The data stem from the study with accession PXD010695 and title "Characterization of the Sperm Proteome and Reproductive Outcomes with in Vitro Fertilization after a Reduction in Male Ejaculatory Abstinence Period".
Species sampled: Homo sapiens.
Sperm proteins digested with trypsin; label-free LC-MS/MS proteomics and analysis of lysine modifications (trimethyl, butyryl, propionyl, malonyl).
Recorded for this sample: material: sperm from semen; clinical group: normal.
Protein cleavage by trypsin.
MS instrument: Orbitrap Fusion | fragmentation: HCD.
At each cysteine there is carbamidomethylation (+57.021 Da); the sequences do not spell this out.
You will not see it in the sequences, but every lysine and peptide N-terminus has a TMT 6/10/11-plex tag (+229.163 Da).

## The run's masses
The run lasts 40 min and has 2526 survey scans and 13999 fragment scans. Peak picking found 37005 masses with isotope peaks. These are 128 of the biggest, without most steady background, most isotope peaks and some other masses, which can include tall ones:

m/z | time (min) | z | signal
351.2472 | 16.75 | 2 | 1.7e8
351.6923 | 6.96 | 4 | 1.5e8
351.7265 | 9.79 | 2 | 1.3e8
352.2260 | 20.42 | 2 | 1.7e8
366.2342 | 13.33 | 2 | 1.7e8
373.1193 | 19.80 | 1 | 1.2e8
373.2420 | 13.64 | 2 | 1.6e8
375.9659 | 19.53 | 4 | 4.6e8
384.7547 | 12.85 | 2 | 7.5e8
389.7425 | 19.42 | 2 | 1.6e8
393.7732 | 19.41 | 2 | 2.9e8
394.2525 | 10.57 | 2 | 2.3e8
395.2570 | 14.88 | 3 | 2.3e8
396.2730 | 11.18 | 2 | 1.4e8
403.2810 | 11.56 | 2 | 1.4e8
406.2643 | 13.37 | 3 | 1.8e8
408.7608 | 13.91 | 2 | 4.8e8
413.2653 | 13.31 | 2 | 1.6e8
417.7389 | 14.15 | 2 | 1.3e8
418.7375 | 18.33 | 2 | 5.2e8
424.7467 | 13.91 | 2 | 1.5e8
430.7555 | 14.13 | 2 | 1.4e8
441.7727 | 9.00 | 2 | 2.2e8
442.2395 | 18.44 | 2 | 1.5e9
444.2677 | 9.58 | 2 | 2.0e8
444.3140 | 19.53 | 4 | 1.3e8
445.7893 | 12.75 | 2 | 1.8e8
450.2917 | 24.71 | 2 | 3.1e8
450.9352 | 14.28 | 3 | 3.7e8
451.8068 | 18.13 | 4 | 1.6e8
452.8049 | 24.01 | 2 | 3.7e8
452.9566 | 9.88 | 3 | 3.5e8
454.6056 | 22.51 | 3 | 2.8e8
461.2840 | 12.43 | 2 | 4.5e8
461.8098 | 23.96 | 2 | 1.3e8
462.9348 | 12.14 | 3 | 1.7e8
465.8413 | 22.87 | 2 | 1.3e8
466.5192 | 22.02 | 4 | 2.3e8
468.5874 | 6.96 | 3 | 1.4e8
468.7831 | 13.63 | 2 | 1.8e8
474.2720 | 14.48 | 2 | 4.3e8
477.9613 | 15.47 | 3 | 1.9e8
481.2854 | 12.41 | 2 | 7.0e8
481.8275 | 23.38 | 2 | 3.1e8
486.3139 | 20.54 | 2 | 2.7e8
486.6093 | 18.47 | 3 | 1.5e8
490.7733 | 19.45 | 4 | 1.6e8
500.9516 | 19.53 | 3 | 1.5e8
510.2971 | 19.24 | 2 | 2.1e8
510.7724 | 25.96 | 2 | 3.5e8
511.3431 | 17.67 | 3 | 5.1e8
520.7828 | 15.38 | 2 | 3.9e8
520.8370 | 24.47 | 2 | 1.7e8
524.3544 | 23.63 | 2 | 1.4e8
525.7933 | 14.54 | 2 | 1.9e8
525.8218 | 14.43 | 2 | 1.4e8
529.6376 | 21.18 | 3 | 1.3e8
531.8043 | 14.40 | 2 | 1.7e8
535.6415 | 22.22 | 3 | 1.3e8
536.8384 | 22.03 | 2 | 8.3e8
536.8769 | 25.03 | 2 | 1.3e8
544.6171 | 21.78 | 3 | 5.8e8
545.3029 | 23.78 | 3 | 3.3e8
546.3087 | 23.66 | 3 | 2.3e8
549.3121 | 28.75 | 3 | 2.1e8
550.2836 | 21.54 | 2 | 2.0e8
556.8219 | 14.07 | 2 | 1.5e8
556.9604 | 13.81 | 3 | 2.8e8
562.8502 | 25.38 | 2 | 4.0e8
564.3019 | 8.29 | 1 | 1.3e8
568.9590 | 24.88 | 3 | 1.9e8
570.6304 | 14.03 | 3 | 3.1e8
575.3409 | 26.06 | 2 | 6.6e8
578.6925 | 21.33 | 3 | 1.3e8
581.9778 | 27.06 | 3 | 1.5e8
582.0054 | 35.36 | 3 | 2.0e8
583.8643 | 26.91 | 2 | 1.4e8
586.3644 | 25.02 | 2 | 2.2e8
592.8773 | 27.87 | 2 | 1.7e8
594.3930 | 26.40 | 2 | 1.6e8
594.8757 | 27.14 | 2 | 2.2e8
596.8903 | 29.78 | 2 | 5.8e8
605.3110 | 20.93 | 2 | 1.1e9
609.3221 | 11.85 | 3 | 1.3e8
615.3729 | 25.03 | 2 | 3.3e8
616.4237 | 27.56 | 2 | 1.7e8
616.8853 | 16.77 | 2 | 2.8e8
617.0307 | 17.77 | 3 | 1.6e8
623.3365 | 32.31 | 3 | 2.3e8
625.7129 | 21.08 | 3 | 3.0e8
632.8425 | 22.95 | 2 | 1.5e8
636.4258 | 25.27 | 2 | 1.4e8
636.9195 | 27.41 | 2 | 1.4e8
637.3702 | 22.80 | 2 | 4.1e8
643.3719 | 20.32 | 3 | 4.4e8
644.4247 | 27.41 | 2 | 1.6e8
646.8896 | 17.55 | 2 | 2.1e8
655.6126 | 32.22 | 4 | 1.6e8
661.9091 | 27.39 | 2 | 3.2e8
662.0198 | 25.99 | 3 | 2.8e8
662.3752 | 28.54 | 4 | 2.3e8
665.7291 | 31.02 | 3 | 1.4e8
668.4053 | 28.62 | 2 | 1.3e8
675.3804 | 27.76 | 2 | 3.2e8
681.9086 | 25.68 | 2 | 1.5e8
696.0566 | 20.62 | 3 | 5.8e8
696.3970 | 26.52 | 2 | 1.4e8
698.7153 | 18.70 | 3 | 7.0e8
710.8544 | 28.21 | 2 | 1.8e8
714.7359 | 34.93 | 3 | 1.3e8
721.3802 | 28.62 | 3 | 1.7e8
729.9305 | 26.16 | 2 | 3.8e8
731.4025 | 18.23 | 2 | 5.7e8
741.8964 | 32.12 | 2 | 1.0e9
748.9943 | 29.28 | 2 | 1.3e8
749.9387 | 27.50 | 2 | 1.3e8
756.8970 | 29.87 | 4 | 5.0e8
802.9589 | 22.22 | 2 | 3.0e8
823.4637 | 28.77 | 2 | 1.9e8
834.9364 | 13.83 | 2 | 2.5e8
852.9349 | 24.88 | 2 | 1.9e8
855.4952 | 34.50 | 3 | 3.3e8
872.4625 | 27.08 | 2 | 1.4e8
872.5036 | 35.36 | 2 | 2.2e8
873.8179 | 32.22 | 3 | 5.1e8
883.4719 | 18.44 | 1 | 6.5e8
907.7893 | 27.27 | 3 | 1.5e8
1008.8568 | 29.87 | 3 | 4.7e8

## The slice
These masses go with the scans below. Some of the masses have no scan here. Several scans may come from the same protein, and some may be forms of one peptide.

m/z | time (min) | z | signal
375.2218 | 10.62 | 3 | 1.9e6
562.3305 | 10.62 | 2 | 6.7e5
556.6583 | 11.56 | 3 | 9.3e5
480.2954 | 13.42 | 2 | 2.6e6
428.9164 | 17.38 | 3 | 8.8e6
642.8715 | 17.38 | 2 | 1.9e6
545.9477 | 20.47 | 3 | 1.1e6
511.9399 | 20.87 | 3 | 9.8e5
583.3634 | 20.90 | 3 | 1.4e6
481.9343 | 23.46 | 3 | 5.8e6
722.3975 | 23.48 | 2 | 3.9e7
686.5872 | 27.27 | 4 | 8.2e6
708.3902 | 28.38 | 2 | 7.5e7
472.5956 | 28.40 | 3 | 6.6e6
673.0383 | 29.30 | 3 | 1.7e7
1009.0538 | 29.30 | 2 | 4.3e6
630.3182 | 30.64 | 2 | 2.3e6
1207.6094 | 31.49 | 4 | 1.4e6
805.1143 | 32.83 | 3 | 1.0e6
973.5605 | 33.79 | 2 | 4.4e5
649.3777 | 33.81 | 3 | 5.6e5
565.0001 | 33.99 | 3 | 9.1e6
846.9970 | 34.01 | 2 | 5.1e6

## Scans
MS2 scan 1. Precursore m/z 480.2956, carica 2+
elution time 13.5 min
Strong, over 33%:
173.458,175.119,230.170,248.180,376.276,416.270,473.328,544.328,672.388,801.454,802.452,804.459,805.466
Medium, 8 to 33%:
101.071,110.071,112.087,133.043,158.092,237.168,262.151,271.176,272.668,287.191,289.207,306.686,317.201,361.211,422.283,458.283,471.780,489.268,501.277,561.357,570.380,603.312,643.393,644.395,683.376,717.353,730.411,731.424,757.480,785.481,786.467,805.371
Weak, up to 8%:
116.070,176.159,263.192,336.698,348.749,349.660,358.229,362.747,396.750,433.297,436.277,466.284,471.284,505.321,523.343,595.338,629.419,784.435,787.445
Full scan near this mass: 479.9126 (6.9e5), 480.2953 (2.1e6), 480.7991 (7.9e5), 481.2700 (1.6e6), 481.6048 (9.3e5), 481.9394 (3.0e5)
Possible peptides:
1. VSGAQLR (less likely, 15%)
2. SVGAALGR (less likely, 10%)
3. SVGAQLR (less likely, 10%)
4. something else (more likely than not, 65%)
Protein: Rho GTPase-activating protein 4 (ARHGAP4, P98171), if the peptide is right
Matched peaks under the best match:
- y1, 175.119
- b2, 416.270
- b4, 544.328
- b5, 672.388
- y1-17, 158.092
- y2-17, 271.176
- a5, 644.395
- precursor-17(2+), 471.780
- imm(Q), 101.071
- imm(R-17), 112.087
- whole tag, 230.170

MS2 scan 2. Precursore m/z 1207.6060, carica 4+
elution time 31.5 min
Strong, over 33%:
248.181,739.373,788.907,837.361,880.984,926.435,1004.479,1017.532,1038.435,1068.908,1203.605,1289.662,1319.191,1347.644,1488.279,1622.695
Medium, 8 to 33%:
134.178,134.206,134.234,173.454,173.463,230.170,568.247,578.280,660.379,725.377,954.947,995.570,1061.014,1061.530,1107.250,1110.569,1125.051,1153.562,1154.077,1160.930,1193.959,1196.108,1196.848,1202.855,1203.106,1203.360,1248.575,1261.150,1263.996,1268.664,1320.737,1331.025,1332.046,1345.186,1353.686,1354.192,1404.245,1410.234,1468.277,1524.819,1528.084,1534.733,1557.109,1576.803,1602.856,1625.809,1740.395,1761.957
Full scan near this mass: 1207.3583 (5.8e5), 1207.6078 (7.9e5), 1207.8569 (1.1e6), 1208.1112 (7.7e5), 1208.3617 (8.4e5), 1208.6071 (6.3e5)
Possible peptides: none found

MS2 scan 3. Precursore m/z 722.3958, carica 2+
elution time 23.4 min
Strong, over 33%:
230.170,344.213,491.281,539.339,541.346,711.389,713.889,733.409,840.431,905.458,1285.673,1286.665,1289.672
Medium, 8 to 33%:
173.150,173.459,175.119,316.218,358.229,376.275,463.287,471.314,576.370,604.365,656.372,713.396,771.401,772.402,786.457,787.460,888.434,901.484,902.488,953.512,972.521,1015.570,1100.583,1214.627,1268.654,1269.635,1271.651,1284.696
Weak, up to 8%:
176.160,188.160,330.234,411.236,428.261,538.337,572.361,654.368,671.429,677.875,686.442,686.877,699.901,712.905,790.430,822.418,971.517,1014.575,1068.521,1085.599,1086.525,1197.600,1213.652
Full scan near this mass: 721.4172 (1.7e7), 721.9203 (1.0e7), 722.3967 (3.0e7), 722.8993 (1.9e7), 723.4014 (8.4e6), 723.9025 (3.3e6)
Possible peptides:
1. NFIEGDYK (almost certain, 99%)
Protein: Endophilin-B1 (SH3GLB1, Q9Y371)
Matched peaks:
- y1, 376.275
- y2, 539.339
- y3, 654.368
- y4, 711.389
- y5, 840.431
- y6, 953.512
- y7, 1100.583
- b1, 344.213
- b2, 491.281
- b3, 604.365
- b4, 733.409
- b5, 790.430
- b6, 905.458
- b7, 1068.521
- y5-18, 822.418
- b6-17, 888.434
- a1, 316.218
- a2, 463.287
- a3, 576.370
- precursor-18(2+), 713.396
- precursor-17(2+), 713.889
- whole tag, 230.170

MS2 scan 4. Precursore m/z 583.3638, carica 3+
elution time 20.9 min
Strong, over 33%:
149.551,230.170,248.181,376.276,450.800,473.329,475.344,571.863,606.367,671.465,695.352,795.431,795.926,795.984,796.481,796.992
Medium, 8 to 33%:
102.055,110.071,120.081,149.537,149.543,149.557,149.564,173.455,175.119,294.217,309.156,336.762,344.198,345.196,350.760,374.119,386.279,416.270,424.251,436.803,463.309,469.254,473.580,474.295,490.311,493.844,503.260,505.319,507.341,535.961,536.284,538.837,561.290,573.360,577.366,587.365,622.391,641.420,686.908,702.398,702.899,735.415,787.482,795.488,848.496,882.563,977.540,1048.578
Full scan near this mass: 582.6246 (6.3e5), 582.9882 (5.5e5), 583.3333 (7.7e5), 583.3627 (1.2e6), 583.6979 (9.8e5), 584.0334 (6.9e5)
Possible peptides:
1. KIAELETEK (almost certain, 99%)
Protein: Axonemal dynein light intermediate polypeptide 1 (DNALI1, O14645)
Matched peaks:
- y1, 376.276
- y2, 505.319
- y3, 606.367
- y4, 735.415
- y5, 848.496
- y6, 977.540
- y7, 1048.578
- b1(2+), 294.217
- b2(2+), 350.760
- b3(2+), 386.279
- b4(2+), 450.800
- b5(2+), 507.341
- b6(2+), 571.863
- b7(2+), 622.391
- b8(2+), 686.908
- precursor-18(3+), 577.366
- imm(E), 102.055
- whole tag, 230.170

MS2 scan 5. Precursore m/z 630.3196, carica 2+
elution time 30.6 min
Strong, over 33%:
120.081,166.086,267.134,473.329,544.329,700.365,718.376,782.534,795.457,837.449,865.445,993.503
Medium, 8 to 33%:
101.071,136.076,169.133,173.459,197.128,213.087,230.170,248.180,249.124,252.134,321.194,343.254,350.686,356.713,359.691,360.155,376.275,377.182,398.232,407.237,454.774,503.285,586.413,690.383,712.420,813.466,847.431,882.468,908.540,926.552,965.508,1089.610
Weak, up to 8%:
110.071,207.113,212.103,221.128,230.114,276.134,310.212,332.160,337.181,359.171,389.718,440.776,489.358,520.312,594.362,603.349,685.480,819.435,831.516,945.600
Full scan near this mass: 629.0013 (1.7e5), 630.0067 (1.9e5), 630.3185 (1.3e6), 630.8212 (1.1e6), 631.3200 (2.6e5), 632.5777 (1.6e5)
Possible peptides: none found

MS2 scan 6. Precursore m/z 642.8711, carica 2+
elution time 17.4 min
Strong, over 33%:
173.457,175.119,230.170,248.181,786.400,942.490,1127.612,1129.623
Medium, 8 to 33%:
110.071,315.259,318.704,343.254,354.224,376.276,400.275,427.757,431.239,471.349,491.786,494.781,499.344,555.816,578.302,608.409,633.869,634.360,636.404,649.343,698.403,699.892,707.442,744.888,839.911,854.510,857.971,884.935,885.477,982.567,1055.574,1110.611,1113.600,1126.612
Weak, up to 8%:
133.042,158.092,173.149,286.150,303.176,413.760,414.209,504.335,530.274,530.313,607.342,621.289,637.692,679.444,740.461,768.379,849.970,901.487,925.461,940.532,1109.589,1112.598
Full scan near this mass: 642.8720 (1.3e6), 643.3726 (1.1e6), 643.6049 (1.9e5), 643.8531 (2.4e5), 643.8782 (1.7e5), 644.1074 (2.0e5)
Possible peptides:
1. IGVHAFQQR (almost certain, 99%)
Protein: Ubiquitin-like protein ISG15 (ISG15, P05161)
Matched peaks:
- y1, 175.119
- y2, 303.176
- y3, 431.239
- y4, 578.302
- y5, 649.343
- y6, 786.400
- y7, 885.477
- y8, 942.490
- b1, 343.254
- b2, 400.275
- b3, 499.344
- b4, 636.404
- b4(2+), 318.704
- b5, 707.442
- b5(2+), 354.224
- b6, 854.510
- b6(2+), 427.757
- b7, 982.567
- b7(2+), 491.786
- b8(2+), 555.816
- y1-17, 158.092
- y2-17, 286.150
- y3-17, 414.209
- y8-17, 925.461
- a1, 315.259
- a3, 471.349
- a4, 608.409
- a5, 679.444
- precursor-18(2+), 633.869
- precursor-17(2+), 634.360
- imm(H), 110.071
- whole tag, 230.170

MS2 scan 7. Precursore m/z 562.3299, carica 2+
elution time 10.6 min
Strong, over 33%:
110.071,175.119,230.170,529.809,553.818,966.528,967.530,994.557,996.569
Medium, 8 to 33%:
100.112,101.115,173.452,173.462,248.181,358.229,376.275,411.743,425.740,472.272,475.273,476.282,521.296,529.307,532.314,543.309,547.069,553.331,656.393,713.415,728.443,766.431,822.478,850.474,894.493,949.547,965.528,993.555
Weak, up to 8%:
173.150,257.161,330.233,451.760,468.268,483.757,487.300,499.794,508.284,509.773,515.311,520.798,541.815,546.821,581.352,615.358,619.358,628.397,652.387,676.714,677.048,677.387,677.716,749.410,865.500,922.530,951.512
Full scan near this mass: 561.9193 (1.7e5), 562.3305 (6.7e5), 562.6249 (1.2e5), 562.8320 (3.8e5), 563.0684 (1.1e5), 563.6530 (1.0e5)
Possible peptides:
1. QNALGHVR (almost certain, 99%)
Protein: 1-acyl-sn-glycerol-3-phosphate acyltransferase epsilon (AGPAT5, Q9NUQ2)
Matched peaks:
- y1, 175.119
- y4, 468.268
- y5, 581.352
- y6, 652.387
- y7, 766.431
- b1, 358.229
- b2, 472.272
- b3, 543.309
- b4, 656.393
- b5, 713.415
- b6, 850.474
- b6(2+), 425.740
- b7, 949.547
- b7(2+), 475.273
- y2-17, 257.161
- y7-17, 749.410
- a1, 330.233
- a3, 515.311
- a4, 628.397
- a6, 822.478
- precursor-18(2+), 553.331
- precursor-17(2+), 553.818
- imm(H), 110.071
- whole tag, 230.170

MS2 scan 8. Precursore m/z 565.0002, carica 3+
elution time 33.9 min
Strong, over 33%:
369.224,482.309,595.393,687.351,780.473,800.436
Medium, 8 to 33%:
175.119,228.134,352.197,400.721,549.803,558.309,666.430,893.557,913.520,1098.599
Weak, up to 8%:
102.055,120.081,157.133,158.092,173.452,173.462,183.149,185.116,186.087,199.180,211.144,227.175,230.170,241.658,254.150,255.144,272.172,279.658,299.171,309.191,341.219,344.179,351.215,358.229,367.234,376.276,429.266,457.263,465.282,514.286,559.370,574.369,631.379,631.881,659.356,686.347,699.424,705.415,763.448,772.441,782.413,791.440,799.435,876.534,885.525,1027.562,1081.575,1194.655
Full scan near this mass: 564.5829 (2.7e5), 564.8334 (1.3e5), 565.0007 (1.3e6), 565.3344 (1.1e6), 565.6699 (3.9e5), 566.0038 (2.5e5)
Possible peptides:
1. QAEEILNAILPPR (almost certain, 99%)
Protein: Axonemal dynein light intermediate polypeptide 1 (DNALI1, O14645)
Matched peaks:
- y1, 175.119
- y2, 272.172
- y3, 369.224
- y3(2+), 185.116
- y4, 482.309
- y4(2+), 241.658
- y5, 595.393
- y6, 666.430
- y7, 780.473
- y8, 893.557
- b1, 358.229
- b2, 429.266
- b3, 558.309
- b4, 687.351
- b5, 800.436
- b6, 913.520
- b7, 1027.562
- b8, 1098.599
- y1-17, 158.092
- y2-17, 255.144
- y3-18, 351.215
- y3-17, 352.197
- y4-17, 465.282
- y7-17, 763.448
- y8-17, 876.534
- b8-17, 1081.575
- b9-17, 1194.655
- a4, 659.356
- a5, 772.441
- a6, 885.525
- internal LP-28, 183.149
- internal NA, 186.087
- internal IL-28, 199.180
- internal LP, 211.144
- internal IL, 227.175
- internal LN, 228.134
- internal LNA, 299.171
- internal ILN, 341.219
- imm(E), 102.055
- whole tag, 230.170

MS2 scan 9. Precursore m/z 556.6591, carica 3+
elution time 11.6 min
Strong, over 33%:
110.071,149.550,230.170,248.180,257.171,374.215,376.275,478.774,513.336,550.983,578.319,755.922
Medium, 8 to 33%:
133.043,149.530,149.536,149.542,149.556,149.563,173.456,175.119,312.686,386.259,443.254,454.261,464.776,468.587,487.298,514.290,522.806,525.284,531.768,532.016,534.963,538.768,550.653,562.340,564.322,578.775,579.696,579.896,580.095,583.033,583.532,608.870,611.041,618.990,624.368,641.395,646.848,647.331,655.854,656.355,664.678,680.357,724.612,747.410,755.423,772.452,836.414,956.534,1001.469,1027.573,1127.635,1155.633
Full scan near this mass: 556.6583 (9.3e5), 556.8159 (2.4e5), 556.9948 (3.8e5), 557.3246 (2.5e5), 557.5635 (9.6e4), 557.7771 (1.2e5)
Possible peptides:
1. RLEEQAAQHK (almost certain, 99%)
Protein: Plectin (PLEC, Q15149)
Matched peaks:
- y1, 376.275
- y2, 513.336
- y2(2+), 257.171
- y3, 641.395
- b5(2+), 443.254
- b6, 956.534
- b6(2+), 478.774
- b7, 1027.573
- b7(2+), 514.290
- b8, 1155.633
- b8(2+), 578.319
- b9(2+), 646.848
- y3-17, 624.368
- y3-17(2+), 312.686
- a8, 1127.635
- precursor-18(3+), 550.653
- precursor-17(3+), 550.983
- imm(H), 110.071
- whole tag, 230.170

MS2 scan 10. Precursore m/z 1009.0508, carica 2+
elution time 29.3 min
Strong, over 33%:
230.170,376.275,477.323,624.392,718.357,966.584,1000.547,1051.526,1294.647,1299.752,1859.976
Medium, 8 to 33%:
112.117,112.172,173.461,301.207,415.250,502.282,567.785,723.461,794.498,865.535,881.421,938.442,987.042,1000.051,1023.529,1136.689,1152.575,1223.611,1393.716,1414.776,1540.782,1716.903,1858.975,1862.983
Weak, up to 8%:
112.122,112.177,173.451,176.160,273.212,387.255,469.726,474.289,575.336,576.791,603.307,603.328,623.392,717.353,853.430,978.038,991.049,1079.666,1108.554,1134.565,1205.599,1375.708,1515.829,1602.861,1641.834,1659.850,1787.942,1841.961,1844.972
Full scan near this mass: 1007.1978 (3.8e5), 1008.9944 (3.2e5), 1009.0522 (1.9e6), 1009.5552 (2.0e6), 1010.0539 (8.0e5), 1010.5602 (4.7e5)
Possible peptides:
1. ANSTDYGLTAAVFTK (almost certain, 99%)
Protein: Retinaldehyde dehydrogenase 3 (ALDH1A3, P47895)
Matched peaks:
- y1, 376.275
- y2, 477.323
- y3, 624.392
- y4, 723.461
- y5, 794.498
- y6, 865.535
- y7, 966.584
- y8, 1079.666
- y9, 1136.689
- y10, 1299.752
- y11, 1414.776
- y12, 1515.829
- y13, 1602.861
- y14, 1716.903
- b1, 301.207
- b2, 415.250
- b3, 502.282
- b4, 603.328
- b5, 718.357
- b6, 881.421
- b7, 938.442
- b8, 1051.526
- b9, 1152.575
- b10, 1223.611
- b11, 1294.647
- b12, 1393.716
- b13, 1540.782
- b14, 1641.834
- b9-18, 1134.565
- b10-18, 1205.599
- b12-18, 1375.708
- a1, 273.212
- a2, 387.255
- a3, 474.289
- a4, 575.336
- a6, 853.430
- a8, 1023.529
- precursor-18(2+), 1000.051
- precursor-17(2+), 1000.547
- whole tag, 230.170

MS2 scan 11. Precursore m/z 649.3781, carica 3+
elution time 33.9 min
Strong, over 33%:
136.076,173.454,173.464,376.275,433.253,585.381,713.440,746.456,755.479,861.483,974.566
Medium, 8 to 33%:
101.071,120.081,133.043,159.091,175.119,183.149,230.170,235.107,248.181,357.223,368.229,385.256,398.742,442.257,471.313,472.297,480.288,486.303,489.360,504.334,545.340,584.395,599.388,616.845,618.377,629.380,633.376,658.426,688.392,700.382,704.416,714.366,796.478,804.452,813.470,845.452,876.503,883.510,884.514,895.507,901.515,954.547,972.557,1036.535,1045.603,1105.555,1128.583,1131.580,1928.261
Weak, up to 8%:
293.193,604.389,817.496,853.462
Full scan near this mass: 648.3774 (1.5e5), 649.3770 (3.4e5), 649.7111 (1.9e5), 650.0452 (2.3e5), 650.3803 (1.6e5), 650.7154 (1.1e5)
Possible peptides:
1. ELIQTSALN(deam)FLTPLR (almost certain, 99%)
Protein: Endophilin-B1 (SH3GLB1, Q9Y371)
Matched peaks:
- y1, 175.119
- y3, 385.256
- y4, 486.303
- y5, 599.388
- y6, 746.456
- y7, 861.483
- y8, 974.566
- y9, 1045.603
- b2, 472.297
- b3, 585.381
- b4, 713.440
- b6, 901.515
- b7, 972.557
- y3-17, 368.229
- b5-18, 796.478
- b6-18, 883.510
- b7-18, 954.547
- imm(Q), 101.071
- imm(F), 120.081
- whole tag, 230.170

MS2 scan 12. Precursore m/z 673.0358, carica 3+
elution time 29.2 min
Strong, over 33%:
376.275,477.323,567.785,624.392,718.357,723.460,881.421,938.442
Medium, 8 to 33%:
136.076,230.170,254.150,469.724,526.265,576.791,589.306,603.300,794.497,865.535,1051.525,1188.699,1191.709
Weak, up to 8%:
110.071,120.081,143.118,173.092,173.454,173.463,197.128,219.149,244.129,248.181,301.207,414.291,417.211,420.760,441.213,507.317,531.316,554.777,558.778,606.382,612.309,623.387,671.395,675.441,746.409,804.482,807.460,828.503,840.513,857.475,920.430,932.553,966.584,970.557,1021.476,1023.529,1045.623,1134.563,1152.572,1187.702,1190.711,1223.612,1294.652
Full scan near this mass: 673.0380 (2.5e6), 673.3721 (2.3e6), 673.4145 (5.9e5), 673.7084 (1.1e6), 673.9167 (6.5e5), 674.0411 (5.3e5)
Same neutral mass as scan 10, at another charge and at about the same time. Shared peaks include that scan's b11, y1, y2, y3, y4, y5, y6 and y7.
Possible peptides:
1. ANSTDYGLTAAVFTK (almost certain, 99%)
Protein: Retinaldehyde dehydrogenase 3 (ALDH1A3, P47895)
Matched peaks:
- y1, 376.275
- y2, 477.323
- y3, 624.392
- y4, 723.460
- y5, 794.497
- y6, 865.535
- y7, 966.584
- b1, 301.207
- b5, 718.357
- b6, 881.421
- b7, 938.442
- b8, 1051.525
- b9, 1152.572
- b10, 1223.612
- b11, 1294.652
- y3-18, 606.382
- b7-18, 920.430
- b9-18, 1134.563
- a8, 1023.529
- internal TA, 173.092
- internal TAA, 244.129
- imm(F), 120.081
- imm(Y), 136.076
- whole tag, 230.170

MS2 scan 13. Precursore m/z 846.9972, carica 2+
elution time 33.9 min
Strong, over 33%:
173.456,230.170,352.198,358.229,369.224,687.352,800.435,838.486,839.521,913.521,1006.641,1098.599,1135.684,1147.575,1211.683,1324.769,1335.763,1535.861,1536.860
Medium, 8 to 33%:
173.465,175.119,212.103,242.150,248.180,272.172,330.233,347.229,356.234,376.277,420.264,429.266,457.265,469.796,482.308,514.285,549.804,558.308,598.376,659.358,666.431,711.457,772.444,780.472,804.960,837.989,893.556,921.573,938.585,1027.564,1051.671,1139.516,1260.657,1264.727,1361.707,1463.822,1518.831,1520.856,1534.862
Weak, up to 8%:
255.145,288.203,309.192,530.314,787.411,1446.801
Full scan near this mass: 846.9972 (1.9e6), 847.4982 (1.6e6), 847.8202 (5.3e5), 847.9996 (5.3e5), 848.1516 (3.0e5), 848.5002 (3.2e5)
The same neutral mass as scan 8, in a different charge state and at about the same time. The peaks in common include that scan's b8, y1, y2, y3, y4, y6, y7 and y8.
Possible peptides:
1. QAEEILNAILPPR (almost certain, 99%)
Protein: Axonemal dynein light intermediate polypeptide 1 (DNALI1, O14645)
Matched peaks:
- y1, 175.119
- y2, 272.172
- y3, 369.224
- y4, 482.308
- y6, 666.431
- y7, 780.472
- y8, 893.556
- y9, 1006.641
- y10, 1135.684
- y11, 1264.727
- y12, 1335.763
- b1, 358.229
- b2, 429.266
- b3, 558.308
- b4, 687.352
- b5, 800.435
- b6, 913.521
- b7, 1027.564
- b8, 1098.599
- b9, 1211.683
- b10, 1324.769
- y2-17, 255.145
- y3-17, 352.198
- a1, 330.233
- a3, 530.314
- a4, 659.358
- a5, 772.444
- precursor-18(2+), 837.989
- precursor-17(2+), 838.486
- whole tag, 230.170

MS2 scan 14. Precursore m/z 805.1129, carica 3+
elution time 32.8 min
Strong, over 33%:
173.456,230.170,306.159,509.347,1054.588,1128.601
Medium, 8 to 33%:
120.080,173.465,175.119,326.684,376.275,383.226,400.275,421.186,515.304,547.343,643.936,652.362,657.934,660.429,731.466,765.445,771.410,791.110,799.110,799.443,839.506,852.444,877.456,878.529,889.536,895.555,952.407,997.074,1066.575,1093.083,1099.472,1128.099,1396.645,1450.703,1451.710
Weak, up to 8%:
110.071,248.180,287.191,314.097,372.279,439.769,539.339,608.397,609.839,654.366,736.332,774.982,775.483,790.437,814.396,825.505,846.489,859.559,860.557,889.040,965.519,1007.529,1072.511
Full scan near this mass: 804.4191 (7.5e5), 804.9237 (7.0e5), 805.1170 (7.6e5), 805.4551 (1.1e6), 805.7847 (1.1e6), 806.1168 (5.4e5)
Possible peptides:
1. GLFIKPTVFSEVTDN(deam)MR (almost certain, 99%)
Protein: Retinaldehyde dehydrogenase 3 (ALDH1A3, P47895)
Matched peaks:
- y1, 175.119
- y2, 306.159
- y3, 421.186
- y6, 736.332
- y8, 952.407
- y9, 1099.472
- y12, 1396.645
- y13(2+), 877.456
- y15(2+), 1007.529
- b1, 287.191
- b2, 400.275
- b3, 547.343
- b4, 660.429
- b5(2+), 509.347
- b7(2+), 608.397
- b8(2+), 657.934
- b9(2+), 731.466
- b10(2+), 774.982
- b11(2+), 839.506
- b12(2+), 889.040
- b14(2+), 997.074
- b15(2+), 1054.588
- a2, 372.279
- precursor-18(3+), 799.110
- precursor-17(3+), 799.443
- imm(F), 120.080
- whole tag, 230.170
- b10(2+) isotope, 775.483
- b12(2+) isotope, 889.536

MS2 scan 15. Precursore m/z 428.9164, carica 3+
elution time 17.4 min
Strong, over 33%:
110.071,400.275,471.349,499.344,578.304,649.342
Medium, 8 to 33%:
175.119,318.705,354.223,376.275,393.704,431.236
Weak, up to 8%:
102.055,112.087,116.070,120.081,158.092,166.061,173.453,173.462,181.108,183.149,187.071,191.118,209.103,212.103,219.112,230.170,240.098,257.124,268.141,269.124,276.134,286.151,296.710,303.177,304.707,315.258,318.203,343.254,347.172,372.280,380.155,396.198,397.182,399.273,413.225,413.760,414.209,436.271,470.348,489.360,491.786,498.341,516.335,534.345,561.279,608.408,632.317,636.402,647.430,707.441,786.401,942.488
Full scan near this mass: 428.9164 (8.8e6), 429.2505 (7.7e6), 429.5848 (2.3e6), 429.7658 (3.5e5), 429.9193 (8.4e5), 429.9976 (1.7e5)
Same neutral mass as scan 6, at another charge and at about the same time. The peaks in common include scan 6's b7(2+), y1, y2, y3, y4, y5, y6 and y8.
Possible peptides:
1. IGVHAFQQR (almost certain, 99%)
Protein: Ubiquitin-like protein ISG15 (ISG15, P05161)
Matched peaks:
- y1, 175.119
- y2, 303.177
- y3, 431.236
- y4, 578.304
- y5, 649.342
- y6, 786.401
- y6(2+), 393.704
- y8, 942.488
- b1, 343.254
- b2, 400.275
- b3, 499.344
- b4, 636.402
- b4(2+), 318.705
- b5, 707.441
- b5(2+), 354.223
- b7(2+), 491.786
- y1-17, 158.092
- y2-17, 286.151
- y3-18, 413.225
- y3-17, 414.209
- y4-17, 561.279
- y5-17, 632.317
- a1, 315.258
- a2, 372.280
- a3, 471.349
- a4, 608.408
- internal HA-28, 181.108
- internal AF-28, 191.118
- internal HA, 209.103
- internal AF, 219.112
- internal QQ, 257.124
- internal FQ, 276.134
- internal AFQ, 347.172
- imm(H), 110.071
- imm(R-17), 112.087
- imm(F), 120.081
- whole tag, 230.170

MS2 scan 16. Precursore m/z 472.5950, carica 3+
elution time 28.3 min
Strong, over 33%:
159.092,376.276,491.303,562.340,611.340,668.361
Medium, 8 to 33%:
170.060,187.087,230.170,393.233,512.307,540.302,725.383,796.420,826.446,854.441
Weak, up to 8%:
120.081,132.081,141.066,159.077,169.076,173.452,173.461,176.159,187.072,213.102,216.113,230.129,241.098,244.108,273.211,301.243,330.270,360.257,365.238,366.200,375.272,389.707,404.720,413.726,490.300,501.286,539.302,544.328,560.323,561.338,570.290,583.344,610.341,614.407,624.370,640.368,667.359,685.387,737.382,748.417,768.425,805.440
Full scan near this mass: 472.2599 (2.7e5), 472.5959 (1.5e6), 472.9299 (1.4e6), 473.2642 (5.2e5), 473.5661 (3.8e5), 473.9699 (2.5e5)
Possible peptides:
1. YFAGWADK (almost certain, 99%)
Protein: Retinaldehyde dehydrogenase 3 (ALDH1A3, P47895) (or a close relative)
Matched peaks:
- y1, 376.276
- y2, 491.303
- y3, 562.340
- y4, 748.417
- y5, 805.440
- b1, 393.233
- b2, 540.302
- b3, 611.340
- b4, 668.361
- b5, 854.441
- y3-18, 544.328
- y4-17(2+), 366.200
- a1, 365.238
- a2, 512.307
- a3, 583.344
- a4, 640.368
- a5, 826.446
- internal AD-28, 159.077
- internal AD, 187.072
- internal GW-28, 216.113
- internal GW, 244.108
- imm(F), 120.081
- imm(W), 159.092
- whole tag, 230.170

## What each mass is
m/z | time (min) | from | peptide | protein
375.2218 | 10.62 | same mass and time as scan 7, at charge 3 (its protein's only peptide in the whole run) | QNALGHVR | AGPAT5 (rests on one peptide)
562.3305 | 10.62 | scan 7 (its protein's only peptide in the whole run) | QNALGHVR | AGPAT5 (rests on one peptide)
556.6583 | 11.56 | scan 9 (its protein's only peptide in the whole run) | RLEEQAAQHK | PLEC (rests on one peptide)
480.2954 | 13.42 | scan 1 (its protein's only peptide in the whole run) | VSGAQLR (only a guess) | ARHGAP4, if the peptide is right (rests on one peptide)
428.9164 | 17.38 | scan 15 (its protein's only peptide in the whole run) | IGVHAFQQR | ISG15 (rests on one peptide)
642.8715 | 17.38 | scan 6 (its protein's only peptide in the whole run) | IGVHAFQQR | ISG15 (rests on one peptide)
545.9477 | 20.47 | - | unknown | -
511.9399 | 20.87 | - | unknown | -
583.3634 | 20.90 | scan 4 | KIAELETEK | DNALI1
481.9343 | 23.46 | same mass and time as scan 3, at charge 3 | NFIEGDYK | SH3GLB1
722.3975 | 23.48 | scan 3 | NFIEGDYK | SH3GLB1
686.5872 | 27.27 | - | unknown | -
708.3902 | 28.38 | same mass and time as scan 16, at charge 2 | YFAGWADK | ALDH1A3 (or a close relative)
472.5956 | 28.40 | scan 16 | YFAGWADK | ALDH1A3 (or a close relative)
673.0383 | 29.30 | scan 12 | ANSTDYGLTAAVFTK | ALDH1A3
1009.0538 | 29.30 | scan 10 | ANSTDYGLTAAVFTK | ALDH1A3
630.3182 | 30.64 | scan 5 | unknown | -
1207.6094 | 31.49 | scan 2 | unknown | -
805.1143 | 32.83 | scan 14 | GLFIKPTVFSEVTDN(deam)MR | ALDH1A3
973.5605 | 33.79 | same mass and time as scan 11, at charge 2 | ELIQTSALN(deam)FLTPLR | SH3GLB1
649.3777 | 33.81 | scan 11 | ELIQTSALN(deam)FLTPLR | SH3GLB1
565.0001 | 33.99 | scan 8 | QAEEILNAILPPR | DNALI1
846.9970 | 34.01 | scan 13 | QAEEILNAILPPR | DNALI1

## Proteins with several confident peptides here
- Scans 3 and 11: 2 peptides of Endophilin-B1 (SH3GLB1, Q9Y371). These scans cover residues 134-156 of its 365 residues.
- Scans 4, 8 and 13: 2 peptides of Axonemal dynein light intermediate polypeptide 1 (DNALI1, O14645). These scans cover residues 64-76 and 192-200 of its 258 residues.
- Scans 10, 12, 14 and 16: 3 peptides of Retinaldehyde dehydrogenase 3 (ALDH1A3, P47895). These scans cover residues 143-150, 390-406 and 432-446 of its 512 residues. 1 of the peptides could also come from a close relative.